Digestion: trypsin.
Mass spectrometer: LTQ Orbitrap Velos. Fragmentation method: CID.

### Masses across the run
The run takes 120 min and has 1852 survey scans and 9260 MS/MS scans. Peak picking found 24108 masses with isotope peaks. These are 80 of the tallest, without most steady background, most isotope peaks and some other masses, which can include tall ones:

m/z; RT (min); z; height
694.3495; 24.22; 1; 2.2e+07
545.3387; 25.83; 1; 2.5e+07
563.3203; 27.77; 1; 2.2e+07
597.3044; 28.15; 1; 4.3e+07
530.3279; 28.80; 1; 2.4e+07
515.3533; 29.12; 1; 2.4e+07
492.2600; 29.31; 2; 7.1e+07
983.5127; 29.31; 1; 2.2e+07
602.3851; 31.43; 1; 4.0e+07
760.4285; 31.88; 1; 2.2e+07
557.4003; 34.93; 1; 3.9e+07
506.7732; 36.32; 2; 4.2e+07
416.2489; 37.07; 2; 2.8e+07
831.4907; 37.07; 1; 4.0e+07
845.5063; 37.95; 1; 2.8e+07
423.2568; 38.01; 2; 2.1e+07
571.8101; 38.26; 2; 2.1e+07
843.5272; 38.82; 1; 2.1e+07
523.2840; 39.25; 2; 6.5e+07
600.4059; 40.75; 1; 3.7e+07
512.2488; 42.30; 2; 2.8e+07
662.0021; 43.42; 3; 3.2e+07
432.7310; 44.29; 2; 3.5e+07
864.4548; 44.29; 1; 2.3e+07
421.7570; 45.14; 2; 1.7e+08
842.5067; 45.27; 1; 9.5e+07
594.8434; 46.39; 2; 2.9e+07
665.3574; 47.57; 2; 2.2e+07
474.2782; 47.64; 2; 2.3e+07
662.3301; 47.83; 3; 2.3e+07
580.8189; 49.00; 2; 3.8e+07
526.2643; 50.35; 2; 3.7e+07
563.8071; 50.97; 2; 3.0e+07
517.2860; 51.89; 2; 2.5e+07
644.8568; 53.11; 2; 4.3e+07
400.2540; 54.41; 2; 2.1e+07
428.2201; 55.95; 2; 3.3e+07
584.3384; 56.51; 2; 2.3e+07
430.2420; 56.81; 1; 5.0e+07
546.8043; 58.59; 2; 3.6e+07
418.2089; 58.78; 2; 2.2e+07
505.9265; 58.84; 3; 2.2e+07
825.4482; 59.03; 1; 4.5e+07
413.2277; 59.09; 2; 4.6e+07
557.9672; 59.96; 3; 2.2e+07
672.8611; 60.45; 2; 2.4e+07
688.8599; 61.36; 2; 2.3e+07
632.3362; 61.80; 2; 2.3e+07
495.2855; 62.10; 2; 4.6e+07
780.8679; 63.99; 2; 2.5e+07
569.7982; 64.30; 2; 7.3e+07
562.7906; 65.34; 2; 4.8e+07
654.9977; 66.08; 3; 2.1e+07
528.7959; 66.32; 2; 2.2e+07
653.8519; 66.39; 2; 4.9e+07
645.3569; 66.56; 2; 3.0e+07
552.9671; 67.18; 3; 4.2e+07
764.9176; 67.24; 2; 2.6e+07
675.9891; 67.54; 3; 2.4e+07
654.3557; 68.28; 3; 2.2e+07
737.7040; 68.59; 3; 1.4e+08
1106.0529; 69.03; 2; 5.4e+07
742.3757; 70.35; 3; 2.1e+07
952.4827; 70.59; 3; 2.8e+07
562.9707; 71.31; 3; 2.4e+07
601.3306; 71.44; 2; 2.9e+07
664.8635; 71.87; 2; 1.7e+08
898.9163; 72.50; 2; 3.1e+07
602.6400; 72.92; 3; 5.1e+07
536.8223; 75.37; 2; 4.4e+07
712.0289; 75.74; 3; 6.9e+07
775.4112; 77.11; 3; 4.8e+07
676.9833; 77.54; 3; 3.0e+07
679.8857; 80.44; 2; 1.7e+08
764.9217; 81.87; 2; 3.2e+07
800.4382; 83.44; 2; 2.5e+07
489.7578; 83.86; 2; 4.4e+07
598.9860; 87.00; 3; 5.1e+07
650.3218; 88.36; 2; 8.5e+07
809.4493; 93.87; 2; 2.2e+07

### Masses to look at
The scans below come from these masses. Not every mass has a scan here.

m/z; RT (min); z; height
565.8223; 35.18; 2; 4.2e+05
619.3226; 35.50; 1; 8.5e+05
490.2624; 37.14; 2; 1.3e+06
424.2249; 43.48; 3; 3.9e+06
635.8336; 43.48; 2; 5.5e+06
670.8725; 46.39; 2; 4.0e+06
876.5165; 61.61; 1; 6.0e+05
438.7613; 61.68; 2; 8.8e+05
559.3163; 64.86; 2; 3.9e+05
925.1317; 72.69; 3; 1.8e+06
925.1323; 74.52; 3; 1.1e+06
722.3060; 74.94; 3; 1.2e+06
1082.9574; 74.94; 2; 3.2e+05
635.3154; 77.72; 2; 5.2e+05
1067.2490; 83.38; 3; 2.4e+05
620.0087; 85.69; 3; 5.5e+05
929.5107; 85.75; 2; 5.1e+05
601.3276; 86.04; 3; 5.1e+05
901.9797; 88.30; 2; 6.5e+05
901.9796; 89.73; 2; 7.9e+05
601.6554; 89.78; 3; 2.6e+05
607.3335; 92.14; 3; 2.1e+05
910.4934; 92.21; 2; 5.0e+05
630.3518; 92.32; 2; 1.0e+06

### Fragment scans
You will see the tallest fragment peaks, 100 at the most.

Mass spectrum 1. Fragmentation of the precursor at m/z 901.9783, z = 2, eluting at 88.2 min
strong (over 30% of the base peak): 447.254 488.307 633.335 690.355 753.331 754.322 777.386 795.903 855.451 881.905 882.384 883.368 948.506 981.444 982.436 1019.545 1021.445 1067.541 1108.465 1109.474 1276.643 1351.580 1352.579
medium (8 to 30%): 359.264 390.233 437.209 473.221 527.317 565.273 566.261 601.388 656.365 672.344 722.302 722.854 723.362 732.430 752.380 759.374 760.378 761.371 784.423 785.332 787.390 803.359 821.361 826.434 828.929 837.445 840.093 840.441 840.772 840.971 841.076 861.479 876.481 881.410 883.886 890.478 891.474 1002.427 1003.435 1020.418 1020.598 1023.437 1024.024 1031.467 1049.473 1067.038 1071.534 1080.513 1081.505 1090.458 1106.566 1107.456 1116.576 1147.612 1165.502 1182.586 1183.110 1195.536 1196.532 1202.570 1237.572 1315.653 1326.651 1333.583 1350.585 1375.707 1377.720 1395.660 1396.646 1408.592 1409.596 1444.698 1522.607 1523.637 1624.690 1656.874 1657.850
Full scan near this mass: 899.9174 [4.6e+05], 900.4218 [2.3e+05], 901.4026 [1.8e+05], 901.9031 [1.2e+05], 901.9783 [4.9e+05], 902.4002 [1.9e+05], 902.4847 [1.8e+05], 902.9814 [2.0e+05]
Proposed peptide: LVSQVEQASQ[Deamidated]MLELVK, 0.99
Peak labels:
y3: 359.264
y4: 488.307
y5: 601.388
y6: 732.430
y7: 861.479
y8: 948.506
y9: 1019.545
y10: 1147.612
y11: 1276.643
y12: 1375.707
y13²⁺: 752.380
y14²⁺: 795.903
b5: 527.317
b6: 656.365
b7: 784.423
b8: 855.451
b10: 1071.534
b11: 1202.570
b12: 1315.653
b13: 1444.698
b15: 1656.874
y14-NH3²⁺: 787.390
b8-H2O: 837.445

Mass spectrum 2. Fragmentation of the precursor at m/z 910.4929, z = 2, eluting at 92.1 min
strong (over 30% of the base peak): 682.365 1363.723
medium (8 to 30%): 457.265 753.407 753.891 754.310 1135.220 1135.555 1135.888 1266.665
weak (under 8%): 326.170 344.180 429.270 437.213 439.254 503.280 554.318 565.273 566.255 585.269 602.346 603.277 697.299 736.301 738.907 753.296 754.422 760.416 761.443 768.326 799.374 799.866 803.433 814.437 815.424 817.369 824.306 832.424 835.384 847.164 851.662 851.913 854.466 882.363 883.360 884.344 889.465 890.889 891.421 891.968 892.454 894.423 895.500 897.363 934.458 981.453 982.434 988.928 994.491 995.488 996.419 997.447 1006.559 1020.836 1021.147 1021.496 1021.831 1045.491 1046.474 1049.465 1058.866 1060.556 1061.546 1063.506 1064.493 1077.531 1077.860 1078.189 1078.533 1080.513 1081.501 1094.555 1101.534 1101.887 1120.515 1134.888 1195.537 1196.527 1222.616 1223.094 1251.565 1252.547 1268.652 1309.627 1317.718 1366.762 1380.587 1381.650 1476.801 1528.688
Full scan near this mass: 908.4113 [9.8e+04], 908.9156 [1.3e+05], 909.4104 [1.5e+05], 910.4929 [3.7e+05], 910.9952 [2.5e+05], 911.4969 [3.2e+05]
Proposed peptide: ITQ[Deamidated]LPPYVFSAVNELK, 0.98
Peak labels:
y4: 503.280
y5: 602.346
y7: 760.416
y9: 1006.559
y11: 1266.665
y12: 1363.723
y12²⁺: 682.365
y13: 1476.801
y13²⁺: 738.907
y14²⁺: 803.433
b3: 344.180
b4: 457.265
b5: 554.318
b7: 814.437
b9: 1060.556
b12: 1317.718
y8-H2O: 889.465
b3-H2O: 326.170
b4-H2O: 439.254
b8-H2O: 895.500
a4: 429.270

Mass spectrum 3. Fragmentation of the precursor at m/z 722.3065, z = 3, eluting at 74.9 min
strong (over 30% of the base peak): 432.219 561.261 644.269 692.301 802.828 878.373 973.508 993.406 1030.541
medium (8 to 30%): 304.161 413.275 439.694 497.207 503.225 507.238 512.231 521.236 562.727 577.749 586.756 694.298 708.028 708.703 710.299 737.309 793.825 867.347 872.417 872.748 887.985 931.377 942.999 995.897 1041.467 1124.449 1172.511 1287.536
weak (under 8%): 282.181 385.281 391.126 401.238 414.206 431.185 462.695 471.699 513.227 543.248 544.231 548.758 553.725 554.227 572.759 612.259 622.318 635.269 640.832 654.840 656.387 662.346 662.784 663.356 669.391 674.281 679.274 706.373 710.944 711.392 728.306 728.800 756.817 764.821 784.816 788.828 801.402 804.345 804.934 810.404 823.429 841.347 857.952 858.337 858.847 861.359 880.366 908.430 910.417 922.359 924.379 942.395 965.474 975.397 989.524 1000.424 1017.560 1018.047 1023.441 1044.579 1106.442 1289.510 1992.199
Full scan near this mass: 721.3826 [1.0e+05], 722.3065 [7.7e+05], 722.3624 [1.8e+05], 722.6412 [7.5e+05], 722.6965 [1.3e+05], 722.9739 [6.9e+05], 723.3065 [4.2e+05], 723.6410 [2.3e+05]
Proposed peptide: MGEVHEGTTVMDWMEQER, 0.99
Peak labels:
y2: 304.161
y3: 432.219
y4: 561.261
y5: 692.301
y6: 878.373
y6²⁺: 439.694
y7: 993.406
y7²⁺: 497.207
y8: 1124.449
y8²⁺: 562.727
y9²⁺: 612.259
y10²⁺: 662.784
b8: 841.347
b9: 942.395
b9²⁺: 471.699
b10: 1041.467
b10²⁺: 521.236
b11: 1172.511
b11²⁺: 586.756
b12: 1287.536
b12²⁺: 644.269
b13²⁺: 737.309
b14²⁺: 802.828
b15²⁺: 867.347
b16²⁺: 931.377
b17²⁺: 995.897
y3-H2O: 414.206
y4-H2O: 543.248
y4-NH3: 544.231
y6-NH3: 861.359
y6-NH3²⁺: 431.185
y7-H2O: 975.397
y8-H2O: 1106.442
y8-H2O²⁺: 553.725
b9-H2O: 924.379
b9-H2O²⁺: 462.695
b10-H2O²⁺: 512.231
b11-H2O²⁺: 577.749
b12-H2O²⁺: 635.269
b13-H2O²⁺: 728.306
b14-H2O²⁺: 793.825
b15-H2O²⁺: 858.337
y8-H2O²⁺ isotope: 554.227

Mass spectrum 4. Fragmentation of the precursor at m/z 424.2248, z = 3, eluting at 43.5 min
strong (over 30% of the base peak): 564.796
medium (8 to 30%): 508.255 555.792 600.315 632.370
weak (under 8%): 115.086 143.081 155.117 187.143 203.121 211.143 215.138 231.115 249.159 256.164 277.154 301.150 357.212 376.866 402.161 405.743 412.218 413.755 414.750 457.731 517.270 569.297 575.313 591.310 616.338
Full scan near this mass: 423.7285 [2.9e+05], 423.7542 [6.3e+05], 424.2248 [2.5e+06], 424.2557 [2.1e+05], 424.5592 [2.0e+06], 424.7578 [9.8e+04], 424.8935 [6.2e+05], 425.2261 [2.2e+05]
Proposed peptide: AALTALQ[Deamidated]TESHK, 0.85
Peak labels:
y5²⁺: 301.150
y8²⁺: 457.731
y9²⁺: 508.255
y10²⁺: 564.796
y10³⁺: 376.866
y11²⁺: 600.315
b2: 143.081
b3: 256.164
b4: 357.212
y10-H2O²⁺: 555.792
y11-H2O²⁺: 591.310
a2: 115.086
int LT-CO: 187.143
int LT: 215.138

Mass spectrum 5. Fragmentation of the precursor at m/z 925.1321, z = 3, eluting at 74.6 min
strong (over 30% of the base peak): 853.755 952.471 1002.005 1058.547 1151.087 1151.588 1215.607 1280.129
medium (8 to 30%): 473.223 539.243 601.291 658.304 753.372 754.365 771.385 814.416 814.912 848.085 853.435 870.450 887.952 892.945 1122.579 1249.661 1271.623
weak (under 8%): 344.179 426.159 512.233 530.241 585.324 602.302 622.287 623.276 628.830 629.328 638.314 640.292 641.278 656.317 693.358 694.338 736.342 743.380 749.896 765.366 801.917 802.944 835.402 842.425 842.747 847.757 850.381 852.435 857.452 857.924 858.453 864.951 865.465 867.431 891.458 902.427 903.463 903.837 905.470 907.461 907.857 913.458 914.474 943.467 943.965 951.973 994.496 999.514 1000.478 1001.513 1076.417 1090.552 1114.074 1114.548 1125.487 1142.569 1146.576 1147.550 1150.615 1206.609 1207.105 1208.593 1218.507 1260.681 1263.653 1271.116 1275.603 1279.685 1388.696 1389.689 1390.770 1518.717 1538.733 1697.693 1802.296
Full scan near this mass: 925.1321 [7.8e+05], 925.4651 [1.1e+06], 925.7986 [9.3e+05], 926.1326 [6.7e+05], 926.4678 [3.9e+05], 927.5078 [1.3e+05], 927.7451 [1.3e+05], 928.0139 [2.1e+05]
Proposed peptide: TLEEGQLVEFEIQ[Deamidated]SGAKGPQAANVQ[Deamidated]K, 0.35; TLEEGQLVEFEIQ[Deamidated]SGAKGPQ[Deamidated]AANVQK, 0.35; TLEEGQLVEFEIQ[Deamidated]SGAKGPQAAN[Deamidated]VQK, 0.25
These differ only in where the modification sits.
Peak labels, assuming the first:
y9: 913.458
y12²⁺: 585.324
y13²⁺: 628.830
y14²⁺: 693.358
y15²⁺: 749.896
y16²⁺: 814.416
y17²⁺: 887.952
y18²⁺: 952.471
y19²⁺: 1002.005
y20²⁺: 1058.547
y21²⁺: 1122.579
y22²⁺: 1151.087
y23²⁺: 1215.607
y24²⁺: 1280.129
y24³⁺: 853.755
b3: 344.179
b4: 473.223
b5: 530.241
b6: 658.304
b7: 771.385
b8: 870.450
b10: 1146.576
b11: 1275.603
b12: 1388.696
y18-H2O²⁺: 943.467
y18-NH3²⁺: 943.965
y21-NH3²⁺: 1114.074
y22-NH3²⁺: 1142.569
y23-H2O²⁺: 1206.609
y23-NH3²⁺: 1207.105
y24-H2O²⁺: 1271.116
y24-NH3²⁺: 1271.623
b5-H2O: 512.233
b6-H2O: 640.292
b6-NH3: 641.278
b7-H2O: 753.372
b7-NH3: 754.365
b8-H2O: 852.435
b8-NH3: 853.435
y13²⁺ isotope: 629.328
y16²⁺ isotope: 814.912
y22²⁺ isotope: 1151.588
b12 isotope: 1389.689

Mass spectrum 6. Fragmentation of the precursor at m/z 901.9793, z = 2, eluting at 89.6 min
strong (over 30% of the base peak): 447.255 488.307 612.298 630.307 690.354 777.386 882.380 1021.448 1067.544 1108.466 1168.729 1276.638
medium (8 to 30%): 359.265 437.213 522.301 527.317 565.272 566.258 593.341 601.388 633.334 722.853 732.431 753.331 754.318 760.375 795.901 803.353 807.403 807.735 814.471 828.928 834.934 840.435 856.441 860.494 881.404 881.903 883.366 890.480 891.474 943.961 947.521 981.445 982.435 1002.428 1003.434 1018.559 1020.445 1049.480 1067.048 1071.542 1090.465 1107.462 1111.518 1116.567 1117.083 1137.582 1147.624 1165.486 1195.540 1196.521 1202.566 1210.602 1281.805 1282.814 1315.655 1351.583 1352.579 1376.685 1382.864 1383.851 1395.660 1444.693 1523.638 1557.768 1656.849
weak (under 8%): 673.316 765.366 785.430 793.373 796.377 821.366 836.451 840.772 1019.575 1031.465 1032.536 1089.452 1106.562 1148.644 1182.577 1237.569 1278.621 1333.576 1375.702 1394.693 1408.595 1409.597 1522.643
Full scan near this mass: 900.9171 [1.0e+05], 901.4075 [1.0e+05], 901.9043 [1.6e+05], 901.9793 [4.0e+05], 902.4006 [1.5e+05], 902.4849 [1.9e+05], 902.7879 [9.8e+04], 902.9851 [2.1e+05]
The same precursor as scan 1. A modification may sit on another residue here, which would move the fragments between the two sites. Shared peaks include scan 1's b15, y3, y4, y5, y6, y11, y12 and y14²⁺.
Proposed peptide: LVSQVEQ[Deamidated]ASQMLELVK, 0.98
Peak labels:
y3: 359.265
y4: 488.307
y5: 601.388
y6: 732.431
y7: 860.494
y8: 947.521
y9: 1018.559
y11: 1276.638
y12: 1375.702
y14²⁺: 795.901
b5: 527.317
b8: 856.441
b10: 1071.542
b11: 1202.566
b12: 1315.655
b13: 1444.693
b14: 1557.768
b15: 1656.849
y11-NH3²⁺: 630.307

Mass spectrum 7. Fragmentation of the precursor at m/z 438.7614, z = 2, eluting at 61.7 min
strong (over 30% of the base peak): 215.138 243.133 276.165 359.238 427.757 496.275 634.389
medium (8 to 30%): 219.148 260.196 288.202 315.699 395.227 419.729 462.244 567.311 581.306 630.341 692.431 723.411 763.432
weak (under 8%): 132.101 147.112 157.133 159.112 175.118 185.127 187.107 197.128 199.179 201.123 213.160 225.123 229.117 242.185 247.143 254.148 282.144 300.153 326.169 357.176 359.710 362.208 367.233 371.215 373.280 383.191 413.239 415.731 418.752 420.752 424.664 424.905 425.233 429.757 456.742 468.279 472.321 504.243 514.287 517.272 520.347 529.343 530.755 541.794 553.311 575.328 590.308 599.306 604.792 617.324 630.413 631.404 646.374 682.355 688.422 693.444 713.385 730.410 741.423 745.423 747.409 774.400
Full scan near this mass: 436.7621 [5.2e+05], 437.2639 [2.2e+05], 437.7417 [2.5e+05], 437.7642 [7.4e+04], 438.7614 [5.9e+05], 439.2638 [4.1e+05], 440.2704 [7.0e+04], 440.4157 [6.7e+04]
Proposed peptide: IENFILK, 0.99
Peak labels:
y1: 147.112
y2: 260.196
y3: 373.280
y4: 520.347
y5: 634.389
y6: 763.432
b2: 243.133
b3: 357.176
b4: 504.243
b5: 617.324
b6: 730.410
y2-H2O: 242.185
y6-H2O: 745.423
b2-H2O: 225.123
b6-NH3: 713.385
a2: 215.138
precursor-H2O²⁺: 429.757

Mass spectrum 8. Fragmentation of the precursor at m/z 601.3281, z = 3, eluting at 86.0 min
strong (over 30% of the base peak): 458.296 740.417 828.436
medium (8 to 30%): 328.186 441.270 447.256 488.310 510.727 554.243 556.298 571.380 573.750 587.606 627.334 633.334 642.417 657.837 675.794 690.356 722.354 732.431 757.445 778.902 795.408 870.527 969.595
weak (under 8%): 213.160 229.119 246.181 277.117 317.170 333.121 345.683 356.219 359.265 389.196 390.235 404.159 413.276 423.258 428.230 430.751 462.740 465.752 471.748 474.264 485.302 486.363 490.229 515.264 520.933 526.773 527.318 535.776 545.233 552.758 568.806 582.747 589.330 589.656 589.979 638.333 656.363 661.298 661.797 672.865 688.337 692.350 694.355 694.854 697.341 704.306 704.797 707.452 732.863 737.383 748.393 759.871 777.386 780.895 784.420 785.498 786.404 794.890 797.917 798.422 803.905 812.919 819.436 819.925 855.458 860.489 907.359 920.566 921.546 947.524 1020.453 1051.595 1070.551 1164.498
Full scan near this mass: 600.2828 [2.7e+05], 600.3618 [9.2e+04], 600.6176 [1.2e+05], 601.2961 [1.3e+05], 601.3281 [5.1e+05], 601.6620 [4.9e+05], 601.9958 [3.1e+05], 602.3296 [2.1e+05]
Against scan 1, this peptide measures about 0.98 Da lighter. Recurring here: scan 1's b5, b6, b7, b8, y3, y4 and y6. Moved by the same mass, divided by the ion's charge: scan 1's b10 to 1070.551, y7 to 860.489, y8 to 947.524, y14²⁺ to 795.408.
Proposed peptide: LVSQVEQASQMLELVK, 0.90
Peak labels:
y2: 246.181
y3: 359.265
y4: 488.310
y6: 732.431
y7: 860.489
y7²⁺: 430.751
y8: 947.524
y8²⁺: 474.264
y11²⁺: 638.333
y14²⁺: 795.408
b2: 213.160
b5: 527.318
b6: 656.363
b7: 784.420
b8: 855.458
b10: 1070.551
y8-NH3²⁺: 465.752
y14-H2O²⁺: 786.404

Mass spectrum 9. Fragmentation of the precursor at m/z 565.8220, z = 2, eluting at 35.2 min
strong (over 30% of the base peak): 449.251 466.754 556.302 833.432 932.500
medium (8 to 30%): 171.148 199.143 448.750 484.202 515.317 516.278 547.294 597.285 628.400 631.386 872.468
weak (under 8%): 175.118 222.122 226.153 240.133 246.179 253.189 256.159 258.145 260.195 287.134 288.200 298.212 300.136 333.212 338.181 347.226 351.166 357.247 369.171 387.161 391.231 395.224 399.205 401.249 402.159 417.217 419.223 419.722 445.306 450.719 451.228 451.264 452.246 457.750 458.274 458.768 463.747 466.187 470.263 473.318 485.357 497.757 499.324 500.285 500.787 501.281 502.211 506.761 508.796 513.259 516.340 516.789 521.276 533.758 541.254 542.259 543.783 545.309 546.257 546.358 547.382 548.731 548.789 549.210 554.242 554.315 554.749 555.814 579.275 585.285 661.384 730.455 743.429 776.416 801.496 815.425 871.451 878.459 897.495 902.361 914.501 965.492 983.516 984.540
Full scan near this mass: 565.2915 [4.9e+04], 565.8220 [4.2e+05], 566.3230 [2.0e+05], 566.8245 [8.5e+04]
Proposed peptide: VVVGDDTGKIK, 0.99
Peak labels:
y2: 260.195
y5: 546.358
y6: 661.384
y7: 776.416
y8: 833.432
y8²⁺: 417.217
y9: 932.500
y9²⁺: 466.754
b2: 199.143
b3: 298.212
b5: 470.263
b6: 585.285
b9: 871.451
b10: 984.540
y8-H2O: 815.425
y9-H2O²⁺: 457.750
b5-H2O: 452.246
a2: 171.148

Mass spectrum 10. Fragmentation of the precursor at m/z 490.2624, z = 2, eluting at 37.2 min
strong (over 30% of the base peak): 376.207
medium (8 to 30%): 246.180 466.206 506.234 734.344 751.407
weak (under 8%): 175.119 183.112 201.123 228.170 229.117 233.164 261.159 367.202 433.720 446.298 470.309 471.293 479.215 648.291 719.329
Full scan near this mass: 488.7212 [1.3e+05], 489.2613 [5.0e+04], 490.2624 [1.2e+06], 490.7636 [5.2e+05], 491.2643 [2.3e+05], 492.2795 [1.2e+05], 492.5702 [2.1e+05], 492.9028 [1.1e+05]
Proposed peptide: LDPGHVDVK, 0.90
Peak labels:
y2: 246.180
y7: 751.407
y7²⁺: 376.207
y8²⁺: 433.720
b2: 229.117
b7: 734.344
y2-H2O: 228.170
y7-H2O²⁺: 367.202
a2: 201.123
int PGHVD: 506.234

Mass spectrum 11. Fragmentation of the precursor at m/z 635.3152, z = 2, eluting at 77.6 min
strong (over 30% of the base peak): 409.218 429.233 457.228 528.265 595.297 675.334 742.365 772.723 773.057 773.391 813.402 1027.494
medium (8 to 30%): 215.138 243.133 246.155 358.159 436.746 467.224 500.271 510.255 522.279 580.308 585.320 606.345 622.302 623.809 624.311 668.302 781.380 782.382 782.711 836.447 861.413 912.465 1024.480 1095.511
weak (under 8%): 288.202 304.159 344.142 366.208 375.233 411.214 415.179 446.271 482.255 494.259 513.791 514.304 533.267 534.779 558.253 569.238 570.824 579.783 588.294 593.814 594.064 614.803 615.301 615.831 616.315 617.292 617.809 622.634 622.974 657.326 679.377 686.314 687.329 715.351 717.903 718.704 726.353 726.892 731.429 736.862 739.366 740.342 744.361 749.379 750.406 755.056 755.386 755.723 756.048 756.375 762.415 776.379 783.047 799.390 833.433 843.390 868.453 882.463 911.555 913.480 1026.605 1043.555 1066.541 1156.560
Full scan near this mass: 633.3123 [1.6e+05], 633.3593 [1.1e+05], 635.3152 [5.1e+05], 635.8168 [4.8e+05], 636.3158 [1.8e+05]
Proposed peptide: LEDVAFWYAR, 0.99
Peak labels:
y2: 246.155
y3: 409.218
y4: 595.297
y5: 742.365
y6: 813.402
y7: 912.465
y8: 1027.494
b2: 243.133
b3: 358.159
b4: 457.228
b5: 528.265
b6: 675.334
b7: 861.413
b8: 1024.480
b9: 1095.511
b5-H2O: 510.255
b6-H2O: 657.326
a2: 215.138
a4: 429.233
a5: 500.271
int EDV: 344.142
int EDVA: 415.179

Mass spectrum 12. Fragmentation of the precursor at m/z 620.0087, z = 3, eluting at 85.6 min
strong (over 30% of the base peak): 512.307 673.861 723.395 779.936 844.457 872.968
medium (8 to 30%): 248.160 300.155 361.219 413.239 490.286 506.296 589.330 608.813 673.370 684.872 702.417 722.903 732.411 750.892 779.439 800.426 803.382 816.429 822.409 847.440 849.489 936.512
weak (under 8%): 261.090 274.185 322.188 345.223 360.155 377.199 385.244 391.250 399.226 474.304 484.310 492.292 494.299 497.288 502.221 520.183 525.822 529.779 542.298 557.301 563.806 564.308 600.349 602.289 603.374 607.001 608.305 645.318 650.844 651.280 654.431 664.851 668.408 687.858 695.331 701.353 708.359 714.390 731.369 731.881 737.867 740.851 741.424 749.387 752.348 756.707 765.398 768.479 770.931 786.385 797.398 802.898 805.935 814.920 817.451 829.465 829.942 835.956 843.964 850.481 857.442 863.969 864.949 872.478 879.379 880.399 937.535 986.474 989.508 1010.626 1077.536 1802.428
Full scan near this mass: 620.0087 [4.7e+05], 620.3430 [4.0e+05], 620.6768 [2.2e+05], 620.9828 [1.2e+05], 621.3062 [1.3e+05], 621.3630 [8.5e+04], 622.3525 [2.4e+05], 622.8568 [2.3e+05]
Proposed peptide: IGELVIRTEDELLQ[Deamidated]TK, 0.99
Peak labels:
y2: 248.160
y3: 377.199
y4: 490.286
y5: 603.374
y6: 732.411
y7: 847.440
y9: 1077.536
y11²⁺: 673.861
y12²⁺: 723.395
y13²⁺: 779.936
y14²⁺: 844.457
y15²⁺: 872.968
b3: 300.155
b4: 413.239
b5: 512.307
b7²⁺: 391.250
b9²⁺: 506.296
b10²⁺: 563.806
b12²⁺: 684.872
b14²⁺: 805.935
y11-H2O²⁺: 664.851
y13-H2O²⁺: 770.931
y15-H2O²⁺: 863.969
b5-H2O: 494.299
b9-H2O²⁺: 497.288
a4: 385.244
a5: 484.310
int GELV: 399.226
int RTED: 502.221
b10²⁺ isotope: 564.308

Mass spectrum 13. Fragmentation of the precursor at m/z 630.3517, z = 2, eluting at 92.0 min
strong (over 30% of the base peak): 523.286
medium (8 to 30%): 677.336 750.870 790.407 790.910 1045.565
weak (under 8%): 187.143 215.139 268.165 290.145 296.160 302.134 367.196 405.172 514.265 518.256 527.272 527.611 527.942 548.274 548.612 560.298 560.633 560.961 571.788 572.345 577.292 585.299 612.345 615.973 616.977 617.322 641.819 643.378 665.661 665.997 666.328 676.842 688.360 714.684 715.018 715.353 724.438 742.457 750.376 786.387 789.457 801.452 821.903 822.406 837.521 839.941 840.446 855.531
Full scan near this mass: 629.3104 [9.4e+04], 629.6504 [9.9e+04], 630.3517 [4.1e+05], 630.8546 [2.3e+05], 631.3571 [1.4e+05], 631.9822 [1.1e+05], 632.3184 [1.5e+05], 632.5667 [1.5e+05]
Proposed peptide: TLPFIAVLDDR, 0.99
Peak labels:
y2: 290.145
y3: 405.172
y4: 518.256
y5: 617.322
y6: 688.360
y9: 1045.565
y9²⁺: 523.286
b2: 215.139
b5: 572.345
b6: 643.378
b8: 855.531
b7-H2O: 724.438
b8-H2O: 837.521
a2: 187.143

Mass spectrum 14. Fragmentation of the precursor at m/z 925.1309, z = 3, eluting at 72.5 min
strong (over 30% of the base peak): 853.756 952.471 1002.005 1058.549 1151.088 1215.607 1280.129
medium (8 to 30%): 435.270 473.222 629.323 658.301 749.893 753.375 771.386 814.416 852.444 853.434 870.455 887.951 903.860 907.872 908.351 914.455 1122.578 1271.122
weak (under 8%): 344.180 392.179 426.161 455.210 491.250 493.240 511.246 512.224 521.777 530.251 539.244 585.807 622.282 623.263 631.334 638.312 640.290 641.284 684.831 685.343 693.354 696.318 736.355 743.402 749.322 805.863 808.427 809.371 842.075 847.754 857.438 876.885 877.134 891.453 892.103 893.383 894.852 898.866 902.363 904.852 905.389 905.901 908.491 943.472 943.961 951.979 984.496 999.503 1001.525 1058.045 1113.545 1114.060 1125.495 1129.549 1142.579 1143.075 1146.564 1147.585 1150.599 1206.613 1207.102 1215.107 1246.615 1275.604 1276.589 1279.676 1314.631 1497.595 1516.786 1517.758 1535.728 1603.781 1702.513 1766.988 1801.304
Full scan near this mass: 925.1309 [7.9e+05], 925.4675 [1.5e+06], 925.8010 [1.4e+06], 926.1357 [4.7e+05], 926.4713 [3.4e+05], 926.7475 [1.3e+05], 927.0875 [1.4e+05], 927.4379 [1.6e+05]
Proposed peptide: TLEEGQLVEFEIQSGAKGPQ[Deamidated]AANVQ[Deamidated]K, 0.50; TLEEGQLVEFEIQSGAKGPQ[Deamidated]AAN[Deamidated]VQK, 0.40; TLEEGQLVEFEIQSGAKGPQAAN[Deamidated]VQ[Deamidated]K, 0.10
These differ only in where the modification sits.
Peak labels, assuming the first:
y6: 631.334
y8: 857.438
y9: 914.455
y10²⁺: 521.777
y12²⁺: 585.807
y13²⁺: 629.323
y14²⁺: 693.354
y15²⁺: 749.893
y16²⁺: 814.416
y17²⁺: 887.951
y18²⁺: 952.471
y19²⁺: 1002.005
y20²⁺: 1058.549
y21²⁺: 1122.578
y22²⁺: 1151.088
y23²⁺: 1215.607
y24²⁺: 1280.129
y24³⁺: 853.756
y25³⁺: 891.453
b3: 344.180
b4: 473.222
b6: 658.301
b7: 771.386
b8: 870.455
b9: 999.503
b10: 1146.564
b11: 1275.604
b14: 1603.781
b22²⁺: 1143.075
y18-H2O²⁺: 943.472
y18-NH3²⁺: 943.961
y21-NH3²⁺: 1114.060
y22-NH3²⁺: 1142.579
y23-H2O²⁺: 1206.613
y23-NH3²⁺: 1207.102
y24-H2O²⁺: 1271.122
b4-H2O: 455.210
b6-H2O: 640.290
b7-H2O: 753.375
b8-H2O: 852.444
b8-NH3: 853.434
b10-NH3: 1129.549

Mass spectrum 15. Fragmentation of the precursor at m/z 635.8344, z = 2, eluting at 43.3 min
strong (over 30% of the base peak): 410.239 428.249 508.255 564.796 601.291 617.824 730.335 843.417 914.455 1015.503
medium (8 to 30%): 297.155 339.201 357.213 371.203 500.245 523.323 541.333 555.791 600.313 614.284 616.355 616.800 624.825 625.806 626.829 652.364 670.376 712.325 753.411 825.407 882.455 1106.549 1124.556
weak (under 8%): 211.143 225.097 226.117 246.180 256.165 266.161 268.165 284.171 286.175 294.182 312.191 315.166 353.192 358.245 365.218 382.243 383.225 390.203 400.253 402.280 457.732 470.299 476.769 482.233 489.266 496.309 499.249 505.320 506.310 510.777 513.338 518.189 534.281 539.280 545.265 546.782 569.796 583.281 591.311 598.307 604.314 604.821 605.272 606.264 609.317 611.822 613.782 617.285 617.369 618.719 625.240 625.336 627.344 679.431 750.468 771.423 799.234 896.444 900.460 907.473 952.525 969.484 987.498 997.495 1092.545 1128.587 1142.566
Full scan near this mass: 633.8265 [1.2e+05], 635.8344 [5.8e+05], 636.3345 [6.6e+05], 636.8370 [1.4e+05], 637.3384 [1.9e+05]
The same neutral mass as scan 4, in a different charge state and at about the same time. Recurring here: scan 4's b3, b4, y8²⁺, y9²⁺, y10²⁺ and y11²⁺.
Proposed peptide: AALTALQ[Deamidated]TESHK, 0.99
Peak labels:
y2: 284.171
y3: 371.203
y4: 500.245
y5: 601.291
y6: 730.335
y7: 843.417
y8: 914.455
y8²⁺: 457.732
y9: 1015.503
y9²⁺: 508.255
y10: 1128.587
y10²⁺: 564.796
y11²⁺: 600.313
b3: 256.165
b4: 357.213
b5: 428.249
b6: 541.333
b7: 670.376
b8: 771.423
b9: 900.460
b10: 987.498
b11: 1124.556
y2-H2O: 266.161
y3-H2O: 353.192
y4-H2O: 482.233
y5-H2O: 583.281
y6-H2O: 712.325
y7-H2O: 825.407
y8-H2O: 896.444
y9-H2O: 997.495
y9-H2O²⁺: 499.249
y10-H2O²⁺: 555.791
y11-H2O²⁺: 591.311
b4-H2O: 339.201
b5-H2O: 410.239
b6-H2O: 523.323
b7-H2O: 652.364
b8-H2O: 753.411
b9-H2O: 882.455
b10-H2O: 969.484
b11-H2O: 1106.549
a5: 400.253
a6: 513.338
precursor-H2O²⁺: 626.829
int SH: 225.097
int ALT-H2O: 268.165
int ALT: 286.175

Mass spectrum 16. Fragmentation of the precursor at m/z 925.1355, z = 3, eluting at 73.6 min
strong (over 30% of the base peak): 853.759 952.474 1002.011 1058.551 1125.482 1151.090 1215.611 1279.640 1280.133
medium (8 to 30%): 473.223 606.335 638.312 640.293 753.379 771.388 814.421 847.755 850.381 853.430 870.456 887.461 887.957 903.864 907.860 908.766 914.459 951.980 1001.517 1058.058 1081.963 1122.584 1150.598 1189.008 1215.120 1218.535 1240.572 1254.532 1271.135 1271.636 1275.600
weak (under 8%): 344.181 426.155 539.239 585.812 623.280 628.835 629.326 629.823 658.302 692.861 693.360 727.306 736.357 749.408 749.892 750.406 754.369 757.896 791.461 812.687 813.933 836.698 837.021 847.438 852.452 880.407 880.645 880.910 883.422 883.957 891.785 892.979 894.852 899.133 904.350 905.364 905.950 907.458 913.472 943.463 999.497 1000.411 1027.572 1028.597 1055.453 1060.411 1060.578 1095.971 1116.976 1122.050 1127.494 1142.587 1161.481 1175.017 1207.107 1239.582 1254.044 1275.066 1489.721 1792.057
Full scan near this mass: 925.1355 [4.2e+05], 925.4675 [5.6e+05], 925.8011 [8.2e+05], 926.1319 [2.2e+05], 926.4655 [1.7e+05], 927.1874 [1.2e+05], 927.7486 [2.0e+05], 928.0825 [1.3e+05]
Proposed peptide: TLEEGQLVEFEIQSGAKGPQAAN[Deamidated]VQ[Deamidated]K, 0.35; TLEEGQLVEFEIQSGAKGPQ[Deamidated]AANVQ[Deamidated]K, 0.30; TLEEGQLVEFEIQSGAKGPQ[Deamidated]AAN[Deamidated]VQK, 0.25
These differ only in where the modification sits.
Peak labels, assuming the first:
y9: 914.459
y12²⁺: 585.812
y13²⁺: 629.326
y14²⁺: 693.360
y15²⁺: 749.892
y16²⁺: 814.421
y17²⁺: 887.957
y18²⁺: 952.474
y19²⁺: 1002.011
y20²⁺: 1058.551
y21²⁺: 1122.584
y22²⁺: 1151.090
y23²⁺: 1215.611
y24²⁺: 1280.133
y24³⁺: 853.759
b3: 344.181
b4: 473.223
b6: 658.302
b7: 771.388
b8: 870.456
b9: 999.497
b11: 1275.600
b22²⁺: 1142.587
y18-H2O²⁺: 943.463
y23-NH3²⁺: 1207.107
y24-H2O²⁺: 1271.135
y24-NH3²⁺: 1271.636
b6-H2O: 640.293
b7-H2O: 753.379
b7-NH3: 754.369
b8-H2O: 852.452
b8-NH3: 853.430
y13²⁺ isotope: 629.823

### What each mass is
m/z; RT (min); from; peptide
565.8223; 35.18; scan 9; VVVGDDTGKIK
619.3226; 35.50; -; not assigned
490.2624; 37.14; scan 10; LDPGHVDVK
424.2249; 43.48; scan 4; AALTALQ[Deamidated]TESHK
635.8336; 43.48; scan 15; AALTALQ[Deamidated]TESHK
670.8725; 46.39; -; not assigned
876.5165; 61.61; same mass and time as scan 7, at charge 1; IENFILK
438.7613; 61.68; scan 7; IENFILK
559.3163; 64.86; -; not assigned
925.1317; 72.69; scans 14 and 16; TLEEGQLVEFEIQSGAKGPQ[Deamidated]AANVQ[Deamidated]K (site uncertain)
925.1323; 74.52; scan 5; TLEEGQLVEFEIQ[Deamidated]SGAKGPQAANVQ[Deamidated]K (site uncertain)
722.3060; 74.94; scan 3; MGEVHEGTTVMDWMEQER
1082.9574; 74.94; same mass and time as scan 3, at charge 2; MGEVHEGTTVMDWMEQER
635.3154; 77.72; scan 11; LEDVAFWYAR
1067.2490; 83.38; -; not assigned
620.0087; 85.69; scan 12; IGELVIRTEDELLQ[Deamidated]TK
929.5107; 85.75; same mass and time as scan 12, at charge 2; IGELVIRTEDELLQ[Deamidated]TK
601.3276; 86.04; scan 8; LVSQVEQASQMLELVK
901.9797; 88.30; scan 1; LVSQVEQASQ[Deamidated]MLELVK
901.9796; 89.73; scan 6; LVSQVEQ[Deamidated]ASQMLELVK
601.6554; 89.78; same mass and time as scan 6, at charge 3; LVSQVEQ[Deamidated]ASQMLELVK
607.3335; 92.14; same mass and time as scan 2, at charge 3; ITQ[Deamidated]LPPYVFSAVNELK
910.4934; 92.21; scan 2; ITQ[Deamidated]LPPYVFSAVNELK
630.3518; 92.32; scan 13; TLPFIAVLDDR